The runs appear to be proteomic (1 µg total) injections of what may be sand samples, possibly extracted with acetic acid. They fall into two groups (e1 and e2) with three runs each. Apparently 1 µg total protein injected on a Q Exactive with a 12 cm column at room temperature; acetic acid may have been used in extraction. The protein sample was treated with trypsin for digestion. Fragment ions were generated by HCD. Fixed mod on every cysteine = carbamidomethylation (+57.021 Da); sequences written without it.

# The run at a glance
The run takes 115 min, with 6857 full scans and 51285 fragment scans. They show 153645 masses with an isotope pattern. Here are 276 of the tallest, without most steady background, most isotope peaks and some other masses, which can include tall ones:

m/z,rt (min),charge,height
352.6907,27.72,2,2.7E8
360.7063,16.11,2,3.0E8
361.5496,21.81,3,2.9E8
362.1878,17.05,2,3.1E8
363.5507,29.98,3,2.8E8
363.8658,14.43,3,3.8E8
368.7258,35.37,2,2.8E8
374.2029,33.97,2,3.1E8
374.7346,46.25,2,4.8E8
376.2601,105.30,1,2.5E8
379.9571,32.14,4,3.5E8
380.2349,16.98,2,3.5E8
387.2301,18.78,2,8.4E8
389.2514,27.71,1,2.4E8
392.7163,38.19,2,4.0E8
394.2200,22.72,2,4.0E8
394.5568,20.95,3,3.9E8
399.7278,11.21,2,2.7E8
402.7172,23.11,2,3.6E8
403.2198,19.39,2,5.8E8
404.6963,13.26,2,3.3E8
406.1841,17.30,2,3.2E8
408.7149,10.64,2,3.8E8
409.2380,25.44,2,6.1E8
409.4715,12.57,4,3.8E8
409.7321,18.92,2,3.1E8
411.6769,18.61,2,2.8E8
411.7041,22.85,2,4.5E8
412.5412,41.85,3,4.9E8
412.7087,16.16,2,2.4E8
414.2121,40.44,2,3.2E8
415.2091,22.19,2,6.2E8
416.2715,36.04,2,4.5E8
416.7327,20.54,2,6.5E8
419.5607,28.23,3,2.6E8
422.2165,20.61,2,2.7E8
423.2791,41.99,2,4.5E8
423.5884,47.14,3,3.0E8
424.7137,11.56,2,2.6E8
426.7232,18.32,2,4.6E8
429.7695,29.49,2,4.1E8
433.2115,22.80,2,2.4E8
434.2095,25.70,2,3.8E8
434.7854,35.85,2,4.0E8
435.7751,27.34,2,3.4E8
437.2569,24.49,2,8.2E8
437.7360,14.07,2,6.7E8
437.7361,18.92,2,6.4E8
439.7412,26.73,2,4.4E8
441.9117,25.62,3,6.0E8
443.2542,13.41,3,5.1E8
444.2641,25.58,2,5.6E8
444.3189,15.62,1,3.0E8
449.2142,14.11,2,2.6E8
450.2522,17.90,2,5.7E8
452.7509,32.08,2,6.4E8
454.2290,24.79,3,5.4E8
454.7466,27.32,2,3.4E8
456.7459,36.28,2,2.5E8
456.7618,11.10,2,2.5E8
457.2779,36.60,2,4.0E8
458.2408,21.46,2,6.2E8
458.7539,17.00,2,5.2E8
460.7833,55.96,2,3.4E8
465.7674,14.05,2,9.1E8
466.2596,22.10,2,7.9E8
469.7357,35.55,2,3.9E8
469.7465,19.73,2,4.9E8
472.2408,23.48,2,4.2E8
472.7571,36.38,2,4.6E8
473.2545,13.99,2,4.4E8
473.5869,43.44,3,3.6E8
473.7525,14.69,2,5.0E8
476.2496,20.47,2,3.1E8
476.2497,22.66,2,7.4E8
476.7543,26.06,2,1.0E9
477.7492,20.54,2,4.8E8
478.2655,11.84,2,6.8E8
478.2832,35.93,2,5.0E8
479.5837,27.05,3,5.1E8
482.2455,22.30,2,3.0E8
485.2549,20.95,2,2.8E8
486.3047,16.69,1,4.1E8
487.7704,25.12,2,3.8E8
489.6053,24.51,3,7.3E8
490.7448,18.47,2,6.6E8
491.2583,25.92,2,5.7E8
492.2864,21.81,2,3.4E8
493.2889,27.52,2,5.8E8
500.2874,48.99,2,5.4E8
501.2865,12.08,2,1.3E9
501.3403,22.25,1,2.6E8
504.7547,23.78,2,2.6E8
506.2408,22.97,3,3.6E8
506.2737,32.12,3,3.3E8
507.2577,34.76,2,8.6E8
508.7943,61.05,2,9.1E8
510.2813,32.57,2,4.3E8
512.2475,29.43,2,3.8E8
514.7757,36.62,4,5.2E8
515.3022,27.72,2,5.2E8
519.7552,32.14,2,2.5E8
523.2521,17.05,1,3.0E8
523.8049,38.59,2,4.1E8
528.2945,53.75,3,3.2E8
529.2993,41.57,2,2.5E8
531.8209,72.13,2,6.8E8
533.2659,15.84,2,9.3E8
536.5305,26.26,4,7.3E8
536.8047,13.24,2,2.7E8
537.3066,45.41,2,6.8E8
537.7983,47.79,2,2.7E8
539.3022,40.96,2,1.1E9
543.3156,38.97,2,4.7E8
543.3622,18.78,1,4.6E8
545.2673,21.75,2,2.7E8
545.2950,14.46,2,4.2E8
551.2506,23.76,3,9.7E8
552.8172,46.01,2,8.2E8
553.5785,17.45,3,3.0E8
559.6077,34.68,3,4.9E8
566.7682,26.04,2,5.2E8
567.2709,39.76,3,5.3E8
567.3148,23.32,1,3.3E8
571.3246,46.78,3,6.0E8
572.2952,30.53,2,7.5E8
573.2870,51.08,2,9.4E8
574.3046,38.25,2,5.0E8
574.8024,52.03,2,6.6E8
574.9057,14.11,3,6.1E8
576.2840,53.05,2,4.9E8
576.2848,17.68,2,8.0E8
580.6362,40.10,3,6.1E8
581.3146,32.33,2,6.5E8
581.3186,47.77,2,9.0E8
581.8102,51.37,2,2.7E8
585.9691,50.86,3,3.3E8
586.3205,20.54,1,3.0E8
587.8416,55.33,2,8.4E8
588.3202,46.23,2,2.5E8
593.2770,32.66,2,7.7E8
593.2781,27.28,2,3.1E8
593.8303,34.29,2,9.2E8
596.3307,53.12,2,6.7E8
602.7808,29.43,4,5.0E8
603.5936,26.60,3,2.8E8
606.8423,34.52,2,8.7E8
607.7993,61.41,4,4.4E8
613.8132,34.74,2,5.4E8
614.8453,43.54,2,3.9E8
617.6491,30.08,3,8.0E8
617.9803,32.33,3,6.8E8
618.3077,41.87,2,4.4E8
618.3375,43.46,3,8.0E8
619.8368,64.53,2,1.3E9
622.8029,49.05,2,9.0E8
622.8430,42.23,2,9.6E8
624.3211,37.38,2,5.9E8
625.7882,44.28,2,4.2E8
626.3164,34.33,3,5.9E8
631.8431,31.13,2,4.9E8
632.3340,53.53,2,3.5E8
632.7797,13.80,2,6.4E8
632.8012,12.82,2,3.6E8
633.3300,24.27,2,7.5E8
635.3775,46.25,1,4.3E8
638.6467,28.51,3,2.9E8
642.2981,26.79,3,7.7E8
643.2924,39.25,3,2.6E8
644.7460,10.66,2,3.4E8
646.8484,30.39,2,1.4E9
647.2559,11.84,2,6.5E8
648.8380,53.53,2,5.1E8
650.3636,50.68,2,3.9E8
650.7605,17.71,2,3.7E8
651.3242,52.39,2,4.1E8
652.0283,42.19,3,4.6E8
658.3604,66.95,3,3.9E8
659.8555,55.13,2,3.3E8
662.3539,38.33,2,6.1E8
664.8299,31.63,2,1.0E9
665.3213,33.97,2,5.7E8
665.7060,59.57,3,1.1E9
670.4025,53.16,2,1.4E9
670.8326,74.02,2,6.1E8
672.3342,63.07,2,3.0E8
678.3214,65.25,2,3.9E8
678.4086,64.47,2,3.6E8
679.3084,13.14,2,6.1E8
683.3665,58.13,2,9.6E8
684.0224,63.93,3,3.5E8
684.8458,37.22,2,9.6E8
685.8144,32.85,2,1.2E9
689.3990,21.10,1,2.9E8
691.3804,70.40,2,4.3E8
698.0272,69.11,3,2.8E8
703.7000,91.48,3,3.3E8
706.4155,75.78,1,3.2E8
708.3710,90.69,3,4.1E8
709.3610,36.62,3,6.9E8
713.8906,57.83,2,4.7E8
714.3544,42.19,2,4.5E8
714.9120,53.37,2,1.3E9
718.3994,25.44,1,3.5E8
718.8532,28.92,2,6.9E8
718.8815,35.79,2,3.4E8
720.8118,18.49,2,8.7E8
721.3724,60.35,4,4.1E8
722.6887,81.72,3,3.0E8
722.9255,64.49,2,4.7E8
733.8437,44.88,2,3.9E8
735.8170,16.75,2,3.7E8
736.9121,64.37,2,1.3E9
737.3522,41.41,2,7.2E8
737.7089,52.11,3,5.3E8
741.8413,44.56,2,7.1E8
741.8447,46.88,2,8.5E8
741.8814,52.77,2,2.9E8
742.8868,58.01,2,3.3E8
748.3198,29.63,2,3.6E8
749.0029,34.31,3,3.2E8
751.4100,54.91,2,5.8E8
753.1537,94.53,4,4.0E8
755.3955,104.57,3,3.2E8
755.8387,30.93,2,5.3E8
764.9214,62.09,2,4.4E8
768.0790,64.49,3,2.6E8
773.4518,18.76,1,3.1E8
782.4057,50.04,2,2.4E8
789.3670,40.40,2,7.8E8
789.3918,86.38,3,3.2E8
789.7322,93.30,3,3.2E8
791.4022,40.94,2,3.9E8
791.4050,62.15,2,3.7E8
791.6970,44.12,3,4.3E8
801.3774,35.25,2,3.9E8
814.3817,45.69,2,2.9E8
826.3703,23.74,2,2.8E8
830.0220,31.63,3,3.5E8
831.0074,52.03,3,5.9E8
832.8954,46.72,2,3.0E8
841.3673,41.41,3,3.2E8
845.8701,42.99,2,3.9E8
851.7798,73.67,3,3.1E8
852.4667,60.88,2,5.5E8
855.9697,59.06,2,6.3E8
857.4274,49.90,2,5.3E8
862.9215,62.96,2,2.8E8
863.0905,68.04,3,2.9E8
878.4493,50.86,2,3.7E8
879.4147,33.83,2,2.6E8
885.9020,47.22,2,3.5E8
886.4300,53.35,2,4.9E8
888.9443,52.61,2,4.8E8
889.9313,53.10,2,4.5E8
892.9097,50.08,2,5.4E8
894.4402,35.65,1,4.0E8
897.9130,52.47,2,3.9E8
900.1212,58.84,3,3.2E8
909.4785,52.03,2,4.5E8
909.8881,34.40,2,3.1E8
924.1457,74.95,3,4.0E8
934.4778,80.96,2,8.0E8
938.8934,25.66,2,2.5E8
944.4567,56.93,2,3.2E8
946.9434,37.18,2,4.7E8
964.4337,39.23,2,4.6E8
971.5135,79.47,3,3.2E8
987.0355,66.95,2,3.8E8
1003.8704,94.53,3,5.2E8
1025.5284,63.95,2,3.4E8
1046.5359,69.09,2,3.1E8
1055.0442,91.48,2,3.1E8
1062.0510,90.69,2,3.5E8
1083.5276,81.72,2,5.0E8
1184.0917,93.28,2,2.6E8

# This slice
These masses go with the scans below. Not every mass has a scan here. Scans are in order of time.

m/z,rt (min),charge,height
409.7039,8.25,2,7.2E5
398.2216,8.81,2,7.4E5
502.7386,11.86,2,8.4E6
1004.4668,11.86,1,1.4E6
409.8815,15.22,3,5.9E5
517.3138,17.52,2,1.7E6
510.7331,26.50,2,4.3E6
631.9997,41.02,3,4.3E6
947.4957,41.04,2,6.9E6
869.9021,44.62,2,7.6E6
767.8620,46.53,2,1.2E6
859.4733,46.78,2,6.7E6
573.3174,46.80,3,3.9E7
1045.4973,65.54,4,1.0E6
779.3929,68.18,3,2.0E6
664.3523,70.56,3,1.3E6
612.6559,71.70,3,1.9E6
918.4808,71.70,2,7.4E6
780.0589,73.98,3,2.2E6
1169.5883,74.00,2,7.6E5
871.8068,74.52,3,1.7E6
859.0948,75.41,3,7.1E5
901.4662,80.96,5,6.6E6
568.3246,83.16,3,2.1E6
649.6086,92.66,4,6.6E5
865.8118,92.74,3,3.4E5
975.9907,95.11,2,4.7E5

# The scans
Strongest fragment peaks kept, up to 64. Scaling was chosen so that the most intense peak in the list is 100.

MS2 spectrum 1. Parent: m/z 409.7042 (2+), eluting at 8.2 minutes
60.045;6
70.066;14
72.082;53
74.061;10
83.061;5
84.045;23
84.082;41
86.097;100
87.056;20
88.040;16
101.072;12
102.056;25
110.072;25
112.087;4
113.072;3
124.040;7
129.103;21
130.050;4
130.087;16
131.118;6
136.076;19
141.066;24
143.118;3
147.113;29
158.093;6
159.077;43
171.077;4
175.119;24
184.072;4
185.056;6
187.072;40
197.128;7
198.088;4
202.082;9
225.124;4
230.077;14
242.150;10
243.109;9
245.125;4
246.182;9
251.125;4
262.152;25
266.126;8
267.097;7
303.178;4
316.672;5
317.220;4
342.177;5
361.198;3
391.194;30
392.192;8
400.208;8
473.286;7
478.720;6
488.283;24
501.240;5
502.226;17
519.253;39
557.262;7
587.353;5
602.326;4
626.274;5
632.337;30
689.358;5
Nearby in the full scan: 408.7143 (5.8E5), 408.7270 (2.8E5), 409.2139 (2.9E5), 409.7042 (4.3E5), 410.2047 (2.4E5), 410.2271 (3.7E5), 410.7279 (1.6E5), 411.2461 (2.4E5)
Assignments: y1 (175.12) | y2 (262.15) | y3 (391.19) | y4 (519.25) | y5 (632.34) | y5^2 (316.67) | b2 (187.07) | b5 (557.26) | y1-NH3 (158.09) | y2-NH3 (245.13) | y4-H2O (501.24) | y4-NH3 (502.23) | y4-H2O^2 (251.13) | b6-H2O (626.27) | a2 (159.08) | internal LQ (242.15) | immonium S (60.05) | immonium E-H2O (84.05) | immonium L/I (86.10) | immonium Q (101.07) | immonium E (102.06) | immonium R-NH3 (112.09)
Putative peptide: GELQESR (firm, 99%)

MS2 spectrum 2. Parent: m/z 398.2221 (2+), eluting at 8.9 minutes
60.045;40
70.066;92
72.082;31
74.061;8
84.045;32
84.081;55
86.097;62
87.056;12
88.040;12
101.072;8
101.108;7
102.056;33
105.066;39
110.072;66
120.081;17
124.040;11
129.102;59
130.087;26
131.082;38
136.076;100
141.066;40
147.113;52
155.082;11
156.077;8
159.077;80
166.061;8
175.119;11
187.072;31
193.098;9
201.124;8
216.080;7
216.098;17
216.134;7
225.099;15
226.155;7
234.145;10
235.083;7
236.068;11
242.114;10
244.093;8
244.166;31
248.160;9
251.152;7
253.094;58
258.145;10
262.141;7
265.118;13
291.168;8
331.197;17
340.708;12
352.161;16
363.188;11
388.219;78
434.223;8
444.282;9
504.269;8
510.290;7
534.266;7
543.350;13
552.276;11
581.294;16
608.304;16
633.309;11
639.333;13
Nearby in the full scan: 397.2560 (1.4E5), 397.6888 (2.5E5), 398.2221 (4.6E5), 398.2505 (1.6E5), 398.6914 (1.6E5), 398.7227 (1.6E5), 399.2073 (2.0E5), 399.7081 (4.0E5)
Assignments: y1 (147.11) | y2 (244.17) | y3 (331.20) | y4 (444.28) | y5 (543.35) | y6^2 (340.71) | b2 (253.09) | b3 (352.16) | b5 (552.28) | y1-H2O (129.10) | y1-NH3 (130.09) | y2-H2O (226.16) | b2-H2O (235.08) | b5-H2O (534.27) | a1 (88.04) | a2 (225.10) | immonium S (60.05) | immonium P (70.07) | immonium V (72.08) | immonium K-NH3 (84.08) | immonium L/I (86.10) | immonium K (101.11) | immonium H (110.07)
Putative peptide: DHVLSPK (firm, 99%)

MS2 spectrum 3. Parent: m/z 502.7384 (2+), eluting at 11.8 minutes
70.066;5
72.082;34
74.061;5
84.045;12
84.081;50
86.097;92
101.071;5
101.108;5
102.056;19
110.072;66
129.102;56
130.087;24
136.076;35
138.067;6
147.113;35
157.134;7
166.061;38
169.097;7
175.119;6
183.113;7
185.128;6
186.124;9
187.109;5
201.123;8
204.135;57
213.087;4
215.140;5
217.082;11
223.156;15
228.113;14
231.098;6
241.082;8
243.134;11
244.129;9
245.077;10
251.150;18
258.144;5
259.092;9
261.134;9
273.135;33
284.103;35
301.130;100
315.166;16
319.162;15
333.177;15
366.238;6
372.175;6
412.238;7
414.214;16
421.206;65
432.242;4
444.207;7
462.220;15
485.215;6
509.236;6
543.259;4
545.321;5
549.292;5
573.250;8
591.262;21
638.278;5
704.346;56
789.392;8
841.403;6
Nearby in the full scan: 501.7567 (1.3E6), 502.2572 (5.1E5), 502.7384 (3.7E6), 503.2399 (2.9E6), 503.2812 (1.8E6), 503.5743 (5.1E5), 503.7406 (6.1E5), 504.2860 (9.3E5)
Assignments: y1 (147.11) | y2 (204.14) | y3 (333.18) | y4 (462.22) | y5 (591.26) | y6 (704.35) | y7 (841.40) | y7^2 (421.21) | b2 (301.13) | b3 (414.21) | b4 (543.26) | y1-H2O (129.10) | y1-NH3 (130.09) | y2-H2O (186.12) | y2-NH3 (187.11) | y3-H2O (315.17) | y4-H2O (444.21) | y5-H2O (573.25) | a2 (273.14) | internal LE-CO (215.14) | internal HL-CO (223.16) | internal EE-CO (231.10) | internal EE-H2O (241.08) | internal LE (243.13) | internal HL (251.15) | internal EE (259.09) | internal LEE (372.18) | internal HLEE (509.24) | immonium E-H2O (84.05) | immonium K-NH3 (84.08) | immonium L/I (86.10) | immonium K (101.11) | immonium E (102.06) | immonium H (110.07) | immonium Y (136.08)
Putative peptide: YHLEEEGK (firm, 99%)

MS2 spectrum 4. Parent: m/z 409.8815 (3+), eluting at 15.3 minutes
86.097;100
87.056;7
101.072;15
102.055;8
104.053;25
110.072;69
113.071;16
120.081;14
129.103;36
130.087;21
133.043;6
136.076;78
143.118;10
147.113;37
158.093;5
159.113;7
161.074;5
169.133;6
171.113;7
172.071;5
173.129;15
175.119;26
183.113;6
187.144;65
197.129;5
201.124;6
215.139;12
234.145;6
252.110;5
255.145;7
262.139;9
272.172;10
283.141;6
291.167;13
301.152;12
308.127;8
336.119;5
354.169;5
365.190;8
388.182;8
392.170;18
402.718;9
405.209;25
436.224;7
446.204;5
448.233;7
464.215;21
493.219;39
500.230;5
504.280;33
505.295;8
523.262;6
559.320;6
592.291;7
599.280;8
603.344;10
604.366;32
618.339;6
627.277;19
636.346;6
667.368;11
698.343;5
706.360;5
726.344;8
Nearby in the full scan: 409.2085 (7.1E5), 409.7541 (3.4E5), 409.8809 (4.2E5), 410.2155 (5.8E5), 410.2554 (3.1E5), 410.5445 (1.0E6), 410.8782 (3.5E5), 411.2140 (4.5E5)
Assignments: y1 (175.12) | y3 (392.17) | y4 (493.22) | y5 (592.29) | b3 (365.19) | b4 (436.22) | b5 (523.26) | b5^2 (262.14) | b6 (636.35) | y1-NH3 (158.09) | b6-H2O (618.34) | immonium L/I (86.10) | immonium N (87.06) | immonium H (110.07) | immonium C(cam) (133.04)
Putative peptide: LNHASLVTGCR (firm, 99%)

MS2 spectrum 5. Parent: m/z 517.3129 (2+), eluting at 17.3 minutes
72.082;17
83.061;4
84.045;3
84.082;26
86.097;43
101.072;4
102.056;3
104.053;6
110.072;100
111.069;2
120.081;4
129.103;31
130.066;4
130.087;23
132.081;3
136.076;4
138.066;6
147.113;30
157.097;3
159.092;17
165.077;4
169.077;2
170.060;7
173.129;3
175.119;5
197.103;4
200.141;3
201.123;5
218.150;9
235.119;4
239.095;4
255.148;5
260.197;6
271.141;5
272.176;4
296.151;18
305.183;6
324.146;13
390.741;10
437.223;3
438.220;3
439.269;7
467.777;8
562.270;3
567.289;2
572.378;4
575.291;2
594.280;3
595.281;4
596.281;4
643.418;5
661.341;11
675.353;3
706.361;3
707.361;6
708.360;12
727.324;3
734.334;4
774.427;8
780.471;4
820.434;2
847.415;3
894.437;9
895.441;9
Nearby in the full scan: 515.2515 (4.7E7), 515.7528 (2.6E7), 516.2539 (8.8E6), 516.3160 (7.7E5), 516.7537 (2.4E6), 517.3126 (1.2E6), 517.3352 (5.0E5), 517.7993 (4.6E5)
Assignments: y1 (147.11) | y2 (260.20) | y5 (572.38) | y6 (643.42) | y7 (780.47) | y7^2 (390.74) | y8^2 (439.27) | y9^2 (467.78) | b2 (157.10) | b7 (661.34) | b8 (774.43) | y1-NH3 (130.09) | a2 (129.10) | internal PH (235.12) | internal AAQ (271.14) | immonium V (72.08) | immonium Q-NH3 (84.05) | immonium K-NH3 (84.08) | immonium L/I (86.10) | immonium Q (101.07) | immonium H (110.07)
Putative peptide: VGPHAAQILK (firm, 99%)

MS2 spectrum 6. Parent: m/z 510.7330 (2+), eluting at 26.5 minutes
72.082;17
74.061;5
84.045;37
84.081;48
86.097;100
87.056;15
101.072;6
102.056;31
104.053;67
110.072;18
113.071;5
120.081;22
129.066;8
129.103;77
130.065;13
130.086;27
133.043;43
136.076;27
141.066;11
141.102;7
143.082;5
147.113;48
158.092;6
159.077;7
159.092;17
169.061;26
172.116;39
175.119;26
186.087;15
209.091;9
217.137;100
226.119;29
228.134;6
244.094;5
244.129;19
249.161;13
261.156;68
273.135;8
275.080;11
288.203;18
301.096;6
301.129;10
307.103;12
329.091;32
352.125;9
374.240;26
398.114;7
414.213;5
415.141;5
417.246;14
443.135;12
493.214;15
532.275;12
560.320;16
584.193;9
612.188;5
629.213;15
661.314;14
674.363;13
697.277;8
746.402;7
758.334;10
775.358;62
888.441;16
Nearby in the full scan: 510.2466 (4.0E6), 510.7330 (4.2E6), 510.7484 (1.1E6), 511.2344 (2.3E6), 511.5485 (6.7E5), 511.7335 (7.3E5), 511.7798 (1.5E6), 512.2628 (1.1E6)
Assignments: y1 (147.11) | y2 (261.16) | y3 (374.24) | y4 (560.32) | y5 (674.36) | y1-H2O (129.10) | y1-NH3 (130.09) | y2-NH3 (244.13) | b2-H2O (169.06) | b3-H2O (329.09) | b4-H2O (443.14) | b5-H2O (629.21) | a1 (102.06) | a2 (159.08) | internal NWL (414.21) | immonium E-H2O (84.05) | immonium K-NH3 (84.08) | immonium L/I (86.10) | immonium N (87.06) | immonium C(cam) (133.04) | immonium W (159.09)
Putative peptide: EGCNWLNK (firm, 99%)

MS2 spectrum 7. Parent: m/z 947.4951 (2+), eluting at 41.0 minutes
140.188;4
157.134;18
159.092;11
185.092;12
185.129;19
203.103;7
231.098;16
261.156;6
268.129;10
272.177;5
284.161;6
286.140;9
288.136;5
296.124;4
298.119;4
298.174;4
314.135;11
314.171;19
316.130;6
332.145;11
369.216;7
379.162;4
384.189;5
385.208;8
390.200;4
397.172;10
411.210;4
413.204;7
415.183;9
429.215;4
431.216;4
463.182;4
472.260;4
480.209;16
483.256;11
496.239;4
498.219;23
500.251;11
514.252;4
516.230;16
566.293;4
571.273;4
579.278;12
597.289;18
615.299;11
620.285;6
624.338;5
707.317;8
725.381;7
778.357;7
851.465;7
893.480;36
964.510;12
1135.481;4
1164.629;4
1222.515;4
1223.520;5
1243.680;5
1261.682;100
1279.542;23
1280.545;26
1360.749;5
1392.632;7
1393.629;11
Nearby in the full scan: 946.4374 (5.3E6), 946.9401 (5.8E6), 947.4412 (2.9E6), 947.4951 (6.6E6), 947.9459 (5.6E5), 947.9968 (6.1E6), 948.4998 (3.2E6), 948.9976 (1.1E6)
Assignments: y5 (624.34) | y6 (725.38) | y8 (893.48) | y9 (964.51) | y11 (1164.63) | y12 (1261.68) | y13 (1360.75) | b2 (231.10) | b3 (332.15) | y12-H2O (1243.68) | b3-H2O (314.14) | b4-H2O (415.18) | b5-H2O (516.23) | b6-H2O (615.30) | a2 (203.10) | internal VPS (284.16) | internal TVP (298.17) | internal PSLA (369.22) | internal PATN (384.19) | internal TVPS (385.21) | internal PATNV (483.26)
Putative peptide: TETTTVPSLAPATNVTYK (firm, 99%)
Probably co-isolated: AIEWLGSNQDASTEENK, 2+, precursor 946.44. Ions: b2 (185.13) | y2 (261.16) | b3 (314.17) | y3 (390.20) | b4 (500.25) | y5 (620.29) | y6 (707.32) | y7 (778.36) | y10 (1135.48) | y11 (1222.52) | y12 (1279.54) | y13 (1392.63)

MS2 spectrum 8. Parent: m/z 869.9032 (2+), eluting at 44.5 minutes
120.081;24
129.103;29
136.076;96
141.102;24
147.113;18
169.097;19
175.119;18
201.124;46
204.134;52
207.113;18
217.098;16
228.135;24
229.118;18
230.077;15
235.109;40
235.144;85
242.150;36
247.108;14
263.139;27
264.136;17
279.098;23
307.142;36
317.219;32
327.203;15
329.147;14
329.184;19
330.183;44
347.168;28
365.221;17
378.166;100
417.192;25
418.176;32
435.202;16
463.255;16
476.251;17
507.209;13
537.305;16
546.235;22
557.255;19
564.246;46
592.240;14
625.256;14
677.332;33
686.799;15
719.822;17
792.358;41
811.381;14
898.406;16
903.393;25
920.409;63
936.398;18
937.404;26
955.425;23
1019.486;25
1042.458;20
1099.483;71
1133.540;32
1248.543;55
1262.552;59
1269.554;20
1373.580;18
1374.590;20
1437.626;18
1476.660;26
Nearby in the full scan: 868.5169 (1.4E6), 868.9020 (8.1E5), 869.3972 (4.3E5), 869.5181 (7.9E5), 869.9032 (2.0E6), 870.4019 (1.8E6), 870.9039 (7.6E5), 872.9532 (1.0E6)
Assignments: y1 (147.11) | y2 (307.14) | y3 (435.20) | y4 (564.25) | y5 (677.33) | y6 (792.36) | y7 (920.41) | y8 (1019.49) | y9 (1133.54) | y10 (1248.54) | y12 (1476.66) | b2 (263.14) | b3 (378.17) | y1-H2O (129.10) | y3-H2O (417.19) | y3-NH3 (418.18) | y4-H2O (546.24) | y7-NH3 (903.39) | a2 (235.14) | internal DI-CO (201.12) | internal VQ (228.14) | internal DI (229.12) | internal DN (230.08) | internal YD (279.10) | internal DNV (329.15) | internal YDID (507.21) | immonium Y (136.08)
Putative peptide: VYDIDNVQDIEQCK (firm, 99%)

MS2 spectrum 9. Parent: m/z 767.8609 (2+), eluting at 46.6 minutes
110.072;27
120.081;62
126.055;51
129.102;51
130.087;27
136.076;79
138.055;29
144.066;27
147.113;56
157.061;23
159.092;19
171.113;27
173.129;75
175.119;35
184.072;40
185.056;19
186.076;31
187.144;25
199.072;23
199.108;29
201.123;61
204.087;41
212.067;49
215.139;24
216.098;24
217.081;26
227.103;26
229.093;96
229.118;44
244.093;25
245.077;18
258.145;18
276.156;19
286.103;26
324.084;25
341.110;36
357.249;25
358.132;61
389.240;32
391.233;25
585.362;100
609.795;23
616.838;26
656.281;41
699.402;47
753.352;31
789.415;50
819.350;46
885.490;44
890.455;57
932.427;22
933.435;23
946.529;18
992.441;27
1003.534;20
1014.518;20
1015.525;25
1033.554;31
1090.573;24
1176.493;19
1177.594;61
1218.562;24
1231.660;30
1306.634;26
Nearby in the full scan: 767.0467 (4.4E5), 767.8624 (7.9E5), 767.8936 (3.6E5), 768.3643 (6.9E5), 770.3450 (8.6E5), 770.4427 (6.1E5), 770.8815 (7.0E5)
Assignments: y1 (147.11) | y2 (276.16) | y3 (389.24) | y5 (585.36) | y6 (699.40) | y7 (885.49) | y8 (1014.52) | y9 (1177.59) | y10 (1306.63) | b2 (229.09) | b3 (358.13) | y1-H2O (129.10) | y1-NH3 (130.09) | y2-H2O (258.15) | b2-NH3 (212.07) | b3-NH3 (341.11) | immonium Y (136.08) | immonium W (159.09) | y8+i (1015.53)
Putative peptide: NNEYEWNPVLEK (firm, 99%)

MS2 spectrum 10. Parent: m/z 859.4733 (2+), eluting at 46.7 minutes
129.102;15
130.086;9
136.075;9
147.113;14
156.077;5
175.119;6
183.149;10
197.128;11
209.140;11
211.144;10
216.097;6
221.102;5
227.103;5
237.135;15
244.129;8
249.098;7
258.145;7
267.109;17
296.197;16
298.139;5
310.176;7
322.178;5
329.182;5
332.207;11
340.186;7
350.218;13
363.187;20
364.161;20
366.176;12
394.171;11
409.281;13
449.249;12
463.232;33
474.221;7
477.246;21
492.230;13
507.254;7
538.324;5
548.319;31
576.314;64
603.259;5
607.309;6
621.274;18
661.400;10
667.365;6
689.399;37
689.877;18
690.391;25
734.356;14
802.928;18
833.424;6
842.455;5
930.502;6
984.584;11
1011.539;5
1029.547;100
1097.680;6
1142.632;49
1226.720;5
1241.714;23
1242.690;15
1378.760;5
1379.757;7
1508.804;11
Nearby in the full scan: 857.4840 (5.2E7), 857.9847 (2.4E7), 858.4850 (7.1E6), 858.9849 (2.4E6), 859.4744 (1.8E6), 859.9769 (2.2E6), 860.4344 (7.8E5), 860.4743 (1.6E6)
Assignments: y1 (147.11) | y3 (363.19) | y4 (492.23) | y5 (621.27) | y6 (734.36) | y7 (833.42) | y9 (1029.55) | y10 (1142.63) | y12 (1378.76) | y12^2 (689.88) | y14^2 (802.93) | b2 (211.14) | b3 (340.19) | b4 (477.25) | b5 (576.31) | b6 (689.40) | b9 (984.58) | b10 (1097.68) | b11 (1226.72) | y1-H2O (129.10) | y1-NH3 (130.09) | y2-H2O (258.15) | y4-H2O (474.22) | y5-H2O (603.26) | y9-H2O (1011.54) | b3-H2O (322.18) | a2 (183.15) | a4 (449.25) | a5 (548.32) | a6 (661.40) | internal PV (197.13) | internal HV-CO (209.14) | internal PE (227.10) | internal HV (237.14) | internal EH-H2O (249.10) | internal EH (267.11) | internal PVV (296.20) | internal HVI (350.22) | internal PEH (364.16) | internal EHV (366.18) | internal VIPV (409.28) | internal PEHV (463.23) | internal PVVIE (538.32) | internal PVVIEE (667.37) | y12+i (1379.76)
Putative peptide: LPEHVIPVVIEESEK (firm, 99%)

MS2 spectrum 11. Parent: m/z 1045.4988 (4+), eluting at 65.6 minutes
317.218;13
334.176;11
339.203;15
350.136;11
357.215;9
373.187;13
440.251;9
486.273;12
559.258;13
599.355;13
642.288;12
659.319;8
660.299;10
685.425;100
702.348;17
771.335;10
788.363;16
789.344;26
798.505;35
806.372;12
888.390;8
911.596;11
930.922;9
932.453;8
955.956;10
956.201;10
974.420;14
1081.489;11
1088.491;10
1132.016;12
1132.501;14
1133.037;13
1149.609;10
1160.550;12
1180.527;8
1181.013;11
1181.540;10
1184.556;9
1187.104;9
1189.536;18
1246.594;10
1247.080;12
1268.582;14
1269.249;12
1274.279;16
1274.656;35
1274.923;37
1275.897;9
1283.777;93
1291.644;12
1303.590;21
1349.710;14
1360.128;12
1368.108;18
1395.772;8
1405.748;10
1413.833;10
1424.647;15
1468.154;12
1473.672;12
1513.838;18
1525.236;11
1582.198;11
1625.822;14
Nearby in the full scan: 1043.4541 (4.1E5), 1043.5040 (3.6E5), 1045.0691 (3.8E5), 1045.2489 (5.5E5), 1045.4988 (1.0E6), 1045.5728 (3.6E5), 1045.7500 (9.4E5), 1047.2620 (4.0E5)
Assignments: y8 (702.35) | y10 (932.45) | y15 (1473.67) | y18^2 (930.92) | y19^2 (974.42) | y21^2 (1081.49) | y22^2 (1132.02) | y23^2 (1189.54) | y25^2 (1303.59) | y26^2 (1368.11) | y27^2 (1424.65) | y28^2 (1468.15) | b4 (357.22) | y23-H2O^2 (1180.53) | y23-NH3^2 (1181.01) | b4-H2O (339.20) | internal PTEFGQ (660.30)
Putative peptide: AATLPTEFGQNLSLEN[+0.9840]LDTTISSHYSEHSTTESGTAGGPR as its M+1 isotope (fair, 75%); or AATLPTEFGQNLSLENLDTTISSHYSEHSTTESGTAGGPR as its M+2 isotope (speculative, 10%)
A deamidated peptide is hard to tell from a heavier isotope of the unmodified one.

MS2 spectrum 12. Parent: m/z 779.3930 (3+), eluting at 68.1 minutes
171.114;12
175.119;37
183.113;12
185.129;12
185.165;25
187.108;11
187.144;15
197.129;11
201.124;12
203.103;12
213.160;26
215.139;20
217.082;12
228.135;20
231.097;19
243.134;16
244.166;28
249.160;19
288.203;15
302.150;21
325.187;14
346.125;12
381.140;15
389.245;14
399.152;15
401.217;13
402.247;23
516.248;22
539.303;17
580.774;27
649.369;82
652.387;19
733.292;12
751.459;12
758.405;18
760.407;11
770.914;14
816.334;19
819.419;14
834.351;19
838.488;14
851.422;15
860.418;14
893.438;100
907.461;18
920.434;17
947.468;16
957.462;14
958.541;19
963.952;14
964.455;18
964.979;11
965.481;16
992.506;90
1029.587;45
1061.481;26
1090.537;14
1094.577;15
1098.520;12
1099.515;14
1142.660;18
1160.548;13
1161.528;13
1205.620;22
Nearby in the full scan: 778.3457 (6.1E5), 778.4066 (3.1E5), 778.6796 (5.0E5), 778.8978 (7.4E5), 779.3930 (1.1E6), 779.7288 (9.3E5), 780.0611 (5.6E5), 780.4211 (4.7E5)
Assignments: y1 (175.12) | y2 (288.20) | y5 (649.37) | y5^2 (325.19) | y7 (893.44) | y8 (992.51) | y10 (1205.62) | b2 (185.13) | y6-H2O (760.41) | internal PGF (302.15) | internal PGFV (401.22) | internal PGFVD (516.25)
Putative peptide: AIPGFVDGCTLNVVDEPYTIR (good, 90%)

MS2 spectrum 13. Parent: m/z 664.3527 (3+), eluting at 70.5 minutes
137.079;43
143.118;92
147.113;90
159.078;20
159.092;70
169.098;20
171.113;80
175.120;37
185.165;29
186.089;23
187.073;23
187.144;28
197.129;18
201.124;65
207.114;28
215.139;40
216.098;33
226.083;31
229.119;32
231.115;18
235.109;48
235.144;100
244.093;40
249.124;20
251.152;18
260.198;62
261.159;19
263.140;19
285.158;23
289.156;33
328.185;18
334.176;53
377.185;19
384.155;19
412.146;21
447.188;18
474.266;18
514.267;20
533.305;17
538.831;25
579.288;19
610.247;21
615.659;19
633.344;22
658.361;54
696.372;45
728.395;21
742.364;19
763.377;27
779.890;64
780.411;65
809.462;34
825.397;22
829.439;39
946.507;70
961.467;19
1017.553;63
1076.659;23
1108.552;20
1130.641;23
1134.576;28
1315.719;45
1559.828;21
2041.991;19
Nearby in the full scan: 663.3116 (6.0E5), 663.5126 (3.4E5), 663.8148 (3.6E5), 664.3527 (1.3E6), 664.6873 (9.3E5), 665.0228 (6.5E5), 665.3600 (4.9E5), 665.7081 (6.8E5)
Assignments: y1 (147.11) | y2 (260.20) | y4 (533.31) | y5 (696.37) | y6 (809.46) | y7 (946.51) | y8 (1017.55) | y9 (1130.64) | y12 (1315.72) | y12^2 (658.36) | y15^2 (829.44) | b2 (171.11) | b3 (334.18) | a2 (143.12) | internal EG-CO (159.08) | internal GGA (186.09) | internal EG (187.07) | internal AY-CO (207.11) | internal NE-CO (216.10) | internal NE-H2O (226.08) | internal AY (235.11) | internal YV-CO (235.14) | internal NE (244.09) | internal HL (251.15) | internal YV (263.14) | internal YVN (377.19) | immonium W (159.09)
Putative peptide: VAYVNEGGALAHLYSWLK (firm, 99%)

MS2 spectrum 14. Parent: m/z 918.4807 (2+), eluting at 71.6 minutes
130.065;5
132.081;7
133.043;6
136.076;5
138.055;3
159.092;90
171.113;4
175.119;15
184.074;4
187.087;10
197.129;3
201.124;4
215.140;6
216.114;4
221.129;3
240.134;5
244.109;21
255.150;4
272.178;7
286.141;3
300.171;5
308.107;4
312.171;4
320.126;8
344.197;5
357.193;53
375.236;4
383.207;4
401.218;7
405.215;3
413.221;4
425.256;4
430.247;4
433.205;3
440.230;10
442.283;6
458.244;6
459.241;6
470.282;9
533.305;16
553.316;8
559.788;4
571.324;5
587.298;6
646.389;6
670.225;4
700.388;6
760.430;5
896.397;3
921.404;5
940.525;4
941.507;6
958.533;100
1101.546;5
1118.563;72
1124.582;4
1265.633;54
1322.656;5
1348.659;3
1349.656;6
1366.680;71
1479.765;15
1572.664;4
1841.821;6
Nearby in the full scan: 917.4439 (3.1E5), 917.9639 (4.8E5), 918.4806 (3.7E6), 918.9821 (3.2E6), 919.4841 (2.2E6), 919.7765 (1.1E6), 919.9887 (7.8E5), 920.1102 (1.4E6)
Assignments: y1 (175.12) | y3 (375.24) | y5 (533.31) | y6 (646.39) | y7 (760.43) | y9 (958.53) | y10 (1118.56) | y10^2 (559.79) | y11 (1265.63) | y12 (1366.68) | y13 (1479.77) | b2 (171.11) | b3 (357.19) | b4 (470.28) | b5 (571.32) | y9-H2O (940.53) | y9-NH3 (941.51) | y10-NH3 (1101.55) | y12-H2O (1348.66) | y12-NH3 (1349.66) | b5-H2O (553.32) | b6-H2O (700.39) | a4 (442.28) | internal LT-H2O (197.13) | internal TV (201.12) | internal LT (215.14) | internal GW-CO (216.11) | internal GW (244.11) | internal WL-CO (272.18) | internal WL (300.17) | internal FC (308.11) | internal WLT-H2O (383.21) | internal WLT (401.22) | internal GWLT (458.24) | immonium C(cam) (133.04) | immonium W (159.09)
Putative peptide: LGWLTFCPTNLGTTVR (firm, 99%)

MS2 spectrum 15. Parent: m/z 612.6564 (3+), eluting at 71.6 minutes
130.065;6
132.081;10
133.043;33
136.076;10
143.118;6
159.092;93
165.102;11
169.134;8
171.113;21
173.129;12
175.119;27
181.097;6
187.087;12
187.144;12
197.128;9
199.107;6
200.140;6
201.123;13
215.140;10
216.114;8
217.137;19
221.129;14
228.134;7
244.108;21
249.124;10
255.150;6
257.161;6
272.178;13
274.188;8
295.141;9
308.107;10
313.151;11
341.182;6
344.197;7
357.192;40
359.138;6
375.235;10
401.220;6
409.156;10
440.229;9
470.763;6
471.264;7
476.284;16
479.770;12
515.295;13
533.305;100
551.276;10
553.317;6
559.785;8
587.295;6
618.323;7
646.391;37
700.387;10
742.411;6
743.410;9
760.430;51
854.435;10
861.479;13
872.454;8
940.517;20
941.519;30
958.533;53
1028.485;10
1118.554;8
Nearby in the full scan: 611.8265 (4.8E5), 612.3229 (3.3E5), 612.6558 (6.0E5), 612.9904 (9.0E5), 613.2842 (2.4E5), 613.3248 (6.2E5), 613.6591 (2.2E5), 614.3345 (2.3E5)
The same neutral mass as scan 14, at another charge and at about the same time. The peaks in common include scan 14's y1, y3, y5, y6, y7, y9, y10 and y10^2.
Assignments: y1 (175.12) | y2 (274.19) | y3 (375.24) | y4 (476.28) | y5 (533.31) | y6 (646.39) | y7 (760.43) | y8 (861.48) | y9 (958.53) | y9^2 (479.77) | y10 (1118.55) | y10^2 (559.79) | b2 (171.11) | b3 (357.19) | y2-NH3 (257.16) | y5-H2O (515.30) | y7-NH3 (743.41) | y9-H2O (940.52) | y9-H2O^2 (470.76) | y10-NH3^2 (551.28) | b5-H2O (553.32) | b6-H2O (700.39) | a2 (143.12) | internal TV-CO (173.13) | internal PT-H2O (181.10) | internal LT-CO (187.14) | internal LT-H2O (197.13) | internal PT (199.11) | internal NL-CO (200.14) | internal TV (201.12) | internal LT (215.14) | internal GW-CO (216.11) | internal TF-CO (221.13) | internal NL (228.13) | internal GW (244.11) | internal TF (249.12) | internal PTN-H2O (295.14) | internal FC (308.11) | internal PTN (313.15) | internal CPT (359.14) | internal WLT (401.22) | internal TFC (409.16) | immonium C(cam) (133.04) | immonium W (159.09) | y9-H2O^2+i (471.26)
Putative peptide: LGWLTFCPTNLGTTVR (firm, 99%)

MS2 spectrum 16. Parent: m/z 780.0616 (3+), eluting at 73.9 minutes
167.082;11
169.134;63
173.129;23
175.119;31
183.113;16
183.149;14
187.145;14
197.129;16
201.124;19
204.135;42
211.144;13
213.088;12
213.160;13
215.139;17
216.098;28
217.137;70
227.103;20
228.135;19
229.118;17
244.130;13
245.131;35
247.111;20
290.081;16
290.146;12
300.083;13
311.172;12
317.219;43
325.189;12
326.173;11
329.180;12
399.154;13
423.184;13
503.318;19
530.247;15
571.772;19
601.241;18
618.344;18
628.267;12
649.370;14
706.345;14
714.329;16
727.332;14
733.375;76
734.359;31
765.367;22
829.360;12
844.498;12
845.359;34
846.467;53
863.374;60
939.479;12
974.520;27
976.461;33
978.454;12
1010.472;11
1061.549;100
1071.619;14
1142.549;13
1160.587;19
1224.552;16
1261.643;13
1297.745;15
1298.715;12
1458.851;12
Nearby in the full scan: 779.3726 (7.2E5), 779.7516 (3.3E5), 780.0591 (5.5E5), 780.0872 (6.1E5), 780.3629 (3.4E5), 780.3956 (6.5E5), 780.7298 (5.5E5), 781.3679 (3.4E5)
Assignments: y2 (204.14) | y3 (317.22) | y5 (503.32) | y6 (618.34) | y7 (733.38) | y8 (846.47) | y9 (974.52) | y10 (1061.55) | b2 (245.13) | b9 (863.37) | b10 (976.46) | b9-H2O (845.36) | a2 (217.14) | internal TV-CO (173.13) | internal TV-H2O (183.11) | internal LT-CO (187.15) | internal LT-H2O (197.13) | internal TV (201.12) | internal VL (213.16) | internal LT (215.14) | internal SQ (216.10) | internal ID (229.12) | internal GSV (244.13) | internal SQI-H2O (311.17) | internal SQI (329.18)
Putative peptide: LMSACGGSVLTTVSQIDDSVLGK (firm, 99%)

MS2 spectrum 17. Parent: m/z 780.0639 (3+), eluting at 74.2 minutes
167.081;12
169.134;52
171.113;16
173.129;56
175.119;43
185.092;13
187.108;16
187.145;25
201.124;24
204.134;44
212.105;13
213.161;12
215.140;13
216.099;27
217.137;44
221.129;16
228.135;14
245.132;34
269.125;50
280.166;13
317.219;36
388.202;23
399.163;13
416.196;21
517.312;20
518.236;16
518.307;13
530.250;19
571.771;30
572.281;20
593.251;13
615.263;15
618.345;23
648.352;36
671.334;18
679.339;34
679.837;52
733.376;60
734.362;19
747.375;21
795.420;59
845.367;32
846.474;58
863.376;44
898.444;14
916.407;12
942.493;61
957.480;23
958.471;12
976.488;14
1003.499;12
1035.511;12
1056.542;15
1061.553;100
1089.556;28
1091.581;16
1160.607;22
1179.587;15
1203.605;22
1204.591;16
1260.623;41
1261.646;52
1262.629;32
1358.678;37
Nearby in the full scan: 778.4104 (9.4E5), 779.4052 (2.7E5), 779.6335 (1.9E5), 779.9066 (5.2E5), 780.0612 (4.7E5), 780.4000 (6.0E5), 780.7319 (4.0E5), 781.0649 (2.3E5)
Same precursor as scan 16 and at about the same time. Recurring here: scan 16's b2, b9, y2, y3, y6, y7 and y10.
Assignments: y2 (204.13) | y3 (317.22) | y6 (618.35) | y7 (733.38) | y10 (1061.55) | y11 (1160.61) | y12 (1261.65) | b2 (245.13) | b9 (863.38) | y2-NH3 (187.11) | y9-NH3 (957.48) | b9-H2O (845.37) | a2 (217.14)
Putative peptide: LMSACGGSVLTTVSQIDDSVLGK (good, 90%)

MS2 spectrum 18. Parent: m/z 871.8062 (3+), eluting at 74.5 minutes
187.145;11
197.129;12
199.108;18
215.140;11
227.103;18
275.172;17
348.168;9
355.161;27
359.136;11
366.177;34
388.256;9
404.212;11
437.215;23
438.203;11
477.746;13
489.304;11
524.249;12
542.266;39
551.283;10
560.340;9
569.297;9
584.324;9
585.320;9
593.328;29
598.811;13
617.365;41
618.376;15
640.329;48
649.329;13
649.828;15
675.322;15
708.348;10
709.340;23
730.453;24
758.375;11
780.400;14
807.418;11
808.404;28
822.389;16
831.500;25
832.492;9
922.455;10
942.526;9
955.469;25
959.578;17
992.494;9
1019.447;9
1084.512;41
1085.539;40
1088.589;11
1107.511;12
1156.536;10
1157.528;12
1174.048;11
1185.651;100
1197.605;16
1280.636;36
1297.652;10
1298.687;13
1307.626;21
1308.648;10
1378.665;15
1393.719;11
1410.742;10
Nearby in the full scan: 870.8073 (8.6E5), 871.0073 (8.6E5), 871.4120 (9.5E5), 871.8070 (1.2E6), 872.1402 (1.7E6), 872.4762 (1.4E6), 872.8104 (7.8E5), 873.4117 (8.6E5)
Assignments: y3 (275.17) | y4 (388.26) | y5 (489.30) | y6 (560.34) | y7 (617.37) | y8 (730.45) | y9 (831.50) | y11 (1088.59) | y12 (1185.65) | y12^2 (593.33) | y10-NH3 (942.53) | y12-H2O^2 (584.32) | b6-H2O (708.35) | b6-NH3 (709.34) | b7-H2O (807.42) | b7-NH3 (808.40) | b7-H2O^2 (404.21) | b8-NH3 (955.47) | b8-H2O^2 (477.75) | b9-NH3 (1084.51) | b9-H2O^2 (542.27) | b10-NH3 (1197.61) | b10-H2O^2 (598.81) | b11-H2O (1297.65) | b11-H2O^2 (649.33) | b11-NH3^2 (649.83) | b12-H2O (1410.74) | internal LT-CO (187.15) | internal LT-H2O (197.13) | internal PE-CO (199.11) | internal LT (215.14) | internal PE (227.10) | internal PEQ (355.16) | internal PEQTL (569.30)
Putative peptide: QPYLSHVFELTLPEQTLGATIGAK (good, 90%)
Probably co-isolated: DLHASLDAVFGGNWNK, 2+, precursor 872.43. Ions: b3 (366.18) | b4 (437.22) | b5 (524.25) | y6 (675.32) | y7 (822.39) | y9 (992.49)

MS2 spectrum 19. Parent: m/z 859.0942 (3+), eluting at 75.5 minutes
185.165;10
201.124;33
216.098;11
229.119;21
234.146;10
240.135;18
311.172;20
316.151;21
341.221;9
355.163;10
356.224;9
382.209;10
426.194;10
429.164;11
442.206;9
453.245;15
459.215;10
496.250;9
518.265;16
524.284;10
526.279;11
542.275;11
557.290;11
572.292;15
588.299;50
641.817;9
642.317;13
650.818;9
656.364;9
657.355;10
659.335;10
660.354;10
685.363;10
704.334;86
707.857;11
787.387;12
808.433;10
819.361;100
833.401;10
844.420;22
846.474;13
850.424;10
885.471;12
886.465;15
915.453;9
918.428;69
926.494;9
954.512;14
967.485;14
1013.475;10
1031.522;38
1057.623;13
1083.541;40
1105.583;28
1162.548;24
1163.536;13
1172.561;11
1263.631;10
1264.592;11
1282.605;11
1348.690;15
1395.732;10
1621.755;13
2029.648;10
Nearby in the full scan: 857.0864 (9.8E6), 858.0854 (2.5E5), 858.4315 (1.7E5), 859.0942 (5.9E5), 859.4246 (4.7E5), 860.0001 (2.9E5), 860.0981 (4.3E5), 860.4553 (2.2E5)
Assignments: y4 (518.27) | y6 (704.33) | y7 (819.36) | y8 (918.43) | y9 (1031.52) | y10 (1162.55) | y14 (1621.76) | b2 (229.12) | b3 (316.15) | b9 (954.51) | b10^2 (526.28) | b13-H2O (1395.73) | a2 (201.12) | internal NT (216.10)
Putative peptide: IDSIGLAHFPNFTMLVDGENTQR (good, 90%)

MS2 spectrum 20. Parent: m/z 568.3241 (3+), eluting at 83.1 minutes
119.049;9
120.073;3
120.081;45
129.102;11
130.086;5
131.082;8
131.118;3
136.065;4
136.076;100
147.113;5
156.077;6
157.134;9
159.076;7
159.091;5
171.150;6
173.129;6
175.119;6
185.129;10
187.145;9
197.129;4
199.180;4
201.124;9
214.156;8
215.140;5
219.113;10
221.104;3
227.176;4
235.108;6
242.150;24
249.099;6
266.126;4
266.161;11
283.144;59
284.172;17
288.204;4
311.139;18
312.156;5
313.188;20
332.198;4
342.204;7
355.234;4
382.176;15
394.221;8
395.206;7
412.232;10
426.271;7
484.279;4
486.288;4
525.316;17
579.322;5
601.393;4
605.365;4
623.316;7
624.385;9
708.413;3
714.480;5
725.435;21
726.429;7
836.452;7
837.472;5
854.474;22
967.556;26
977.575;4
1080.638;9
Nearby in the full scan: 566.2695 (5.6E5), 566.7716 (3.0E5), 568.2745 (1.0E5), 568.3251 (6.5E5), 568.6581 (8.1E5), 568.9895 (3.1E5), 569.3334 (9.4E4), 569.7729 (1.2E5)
Assignments: y1 (147.11) | y2 (284.17) | y3 (412.23) | y4 (525.32) | y5 (624.39) | y6 (725.44) | y7 (854.47) | y8 (967.56) | y8^2 (484.28) | y9 (1080.64) | b2 (311.14) | b3 (382.18) | b5 (623.32) | y1-H2O (129.10) | y1-NH3 (130.09) | y2-H2O (266.16) | y3-H2O (394.22) | y3-NH3 (395.21) | y6-NH3 (708.41) | a2 (283.14) | internal AL-CO (157.13) | internal TV-CO (173.13) | internal AL (185.13) | internal IL-CO (199.18) | internal TV (201.12) | internal LQ-CO (214.16) | internal FA (219.11) | internal IL (227.18) | internal LQ (242.15) | internal QH (266.13) | internal ALQ (313.19) | internal FAL (332.20) | internal LQI (355.23) | internal ALQI (426.27) | immonium F (120.08) | immonium Y (136.08)
Putative peptide: YFALQILETVIQHK (firm, 99%)

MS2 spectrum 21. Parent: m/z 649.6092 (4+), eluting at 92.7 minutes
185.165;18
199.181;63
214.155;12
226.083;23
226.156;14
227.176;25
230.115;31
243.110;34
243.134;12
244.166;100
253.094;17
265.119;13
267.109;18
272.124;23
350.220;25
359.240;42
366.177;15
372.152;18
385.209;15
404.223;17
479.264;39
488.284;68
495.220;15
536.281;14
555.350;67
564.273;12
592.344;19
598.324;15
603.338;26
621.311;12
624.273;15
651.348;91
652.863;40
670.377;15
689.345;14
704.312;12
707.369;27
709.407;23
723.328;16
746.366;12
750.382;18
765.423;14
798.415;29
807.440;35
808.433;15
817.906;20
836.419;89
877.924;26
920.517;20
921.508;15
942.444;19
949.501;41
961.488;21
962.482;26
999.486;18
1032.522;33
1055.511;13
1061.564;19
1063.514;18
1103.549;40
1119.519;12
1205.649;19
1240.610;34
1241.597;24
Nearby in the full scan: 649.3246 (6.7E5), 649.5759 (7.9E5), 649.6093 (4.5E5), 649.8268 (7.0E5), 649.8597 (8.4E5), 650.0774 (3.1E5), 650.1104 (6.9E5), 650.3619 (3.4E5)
Assignments: y2 (244.17) | y5 (555.35) | y6 (670.38) | y7 (807.44) | y7^2 (404.22) | y8 (920.52) | y11 (1205.65) | y11^2 (603.34) | y12^2 (652.86) | y13^2 (709.41) | b3 (350.22) | b4 (479.26) | b5 (592.34) | b6 (707.37) | b7 (836.42) | b8 (949.50) | y2-H2O (226.16) | b9-H2O (1032.52) | a2 (185.17) | a8 (921.51) | internal VGD (272.12) | internal VHE (366.18) | internal IVGD (385.21) | internal HEID (495.22)
Putative peptide: LVHEIDELTQIVGDIIHDPTLPK (firm, 99%)
Probably co-isolated: LLNQELEFETHHAAYFYEAIR, 4+, precursor 649.32. Ions: b2 (227.18) | y3 (359.24) | y4 (488.28) | b5 (598.32) | y5 (651.35) | y6 (798.42) | y9 (1103.55) | y10 (1240.61)

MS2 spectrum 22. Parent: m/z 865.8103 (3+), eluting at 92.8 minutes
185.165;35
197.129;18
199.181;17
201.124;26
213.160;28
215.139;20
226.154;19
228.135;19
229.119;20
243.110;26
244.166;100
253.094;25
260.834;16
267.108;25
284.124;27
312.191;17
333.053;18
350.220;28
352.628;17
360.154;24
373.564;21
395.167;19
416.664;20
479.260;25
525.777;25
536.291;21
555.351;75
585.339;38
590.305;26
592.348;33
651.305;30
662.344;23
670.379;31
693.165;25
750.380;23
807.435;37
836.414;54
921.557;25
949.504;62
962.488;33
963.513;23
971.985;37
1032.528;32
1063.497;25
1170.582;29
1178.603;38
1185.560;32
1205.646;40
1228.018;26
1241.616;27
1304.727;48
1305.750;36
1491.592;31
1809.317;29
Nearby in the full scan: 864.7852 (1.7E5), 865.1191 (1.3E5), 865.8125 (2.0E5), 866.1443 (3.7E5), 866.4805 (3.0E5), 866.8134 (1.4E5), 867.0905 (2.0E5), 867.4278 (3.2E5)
The same neutral mass as scan 21, in a different charge state and at about the same time. The peaks in common include that scan's b5, b7, b8, y2, y5, y6, y7 and y11.
Assignments: y2 (244.17) | y5 (555.35) | y6 (670.38) | y7 (807.44) | y11 (1205.65) | y12 (1304.73) | b2 (213.16) | b3 (350.22) | b4 (479.26) | b5 (592.35) | b7 (836.41) | b8 (949.50) | b9^2 (525.78) | b10 (1178.60) | b17^2 (963.51) | y2-H2O (226.15) | b9-H2O (1032.53) | a2 (185.17) | internal LT-H2O (197.13) | internal ID-CO (201.12) | internal LT (215.14) | internal ID (229.12) | internal HD (253.09) | internal HE (267.11) | internal PTL (312.19)
Putative peptide: LVHEIDELTQIVGDIIHDPTLPK (firm, 99%)

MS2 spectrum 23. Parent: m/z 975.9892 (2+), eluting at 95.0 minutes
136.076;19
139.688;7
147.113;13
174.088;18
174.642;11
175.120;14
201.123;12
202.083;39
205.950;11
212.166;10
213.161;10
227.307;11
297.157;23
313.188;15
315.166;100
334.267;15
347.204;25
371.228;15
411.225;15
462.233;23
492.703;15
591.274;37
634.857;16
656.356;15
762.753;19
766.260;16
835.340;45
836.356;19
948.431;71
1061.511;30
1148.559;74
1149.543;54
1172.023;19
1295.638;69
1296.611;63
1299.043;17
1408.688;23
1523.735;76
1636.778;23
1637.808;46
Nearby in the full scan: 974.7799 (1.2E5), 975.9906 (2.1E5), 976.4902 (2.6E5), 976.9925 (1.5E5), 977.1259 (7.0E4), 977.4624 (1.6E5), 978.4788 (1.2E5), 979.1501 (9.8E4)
Assignments: y1 (175.12) | y3 (347.20) | y4 (462.23) | y5 (591.27) | y7 (835.34) | y8 (948.43) | y9 (1061.51) | y10 (1148.56) | y12 (1408.69) | y13 (1523.74) | y14 (1636.78) | b2 (202.08) | b3 (315.17) | b6 (656.36) | b3-H2O (297.16) | b4-NH3 (411.23) | a2 (174.09) | internal SL (201.12)
Putative peptide: NSLIDLFSLLEDEDATR (firm, 99%)

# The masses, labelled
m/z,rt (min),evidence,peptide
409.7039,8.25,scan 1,GELQESR
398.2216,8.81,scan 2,DHVLSPK
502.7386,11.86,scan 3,YHLEEEGK
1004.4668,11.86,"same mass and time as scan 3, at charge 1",YHLEEEGK
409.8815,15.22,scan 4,LNHASLVTGCR
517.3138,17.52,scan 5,VGPHAAQILK
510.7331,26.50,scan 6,EGCNWLNK
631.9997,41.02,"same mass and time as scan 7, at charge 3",TETTTVPSLAPATNVTYK
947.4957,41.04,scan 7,TETTTVPSLAPATNVTYK
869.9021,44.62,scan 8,VYDIDNVQDIEQCK
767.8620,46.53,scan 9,NNEYEWNPVLEK
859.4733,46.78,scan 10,LPEHVIPVVIEESEK
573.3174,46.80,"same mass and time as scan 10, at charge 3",LPEHVIPVVIEESEK
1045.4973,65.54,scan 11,AATLPTEFGQNLSLEN[+0.9840]LDTTISSHYSEHSTTESGTAGGPR as its M+1 isotope (uncertain)
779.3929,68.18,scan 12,AIPGFVDGCTLNVVDEPYTIR
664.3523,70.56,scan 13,VAYVNEGGALAHLYSWLK
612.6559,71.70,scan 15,LGWLTFCPTNLGTTVR
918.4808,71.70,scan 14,LGWLTFCPTNLGTTVR
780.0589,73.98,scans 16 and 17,LMSACGGSVLTTVSQIDDSVLGK
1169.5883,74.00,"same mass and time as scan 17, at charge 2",LMSACGGSVLTTVSQIDDSVLGK
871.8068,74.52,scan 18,QPYLSHVFELTLPEQTLGATIGAK
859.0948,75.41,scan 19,IDSIGLAHFPNFTMLVDGENTQR
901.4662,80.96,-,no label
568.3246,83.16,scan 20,YFALQILETVIQHK
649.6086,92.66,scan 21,LVHEIDELTQIVGDIIHDPTLPK
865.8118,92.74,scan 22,LVHEIDELTQIVGDIIHDPTLPK
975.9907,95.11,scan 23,NSLIDLFSLLEDEDATR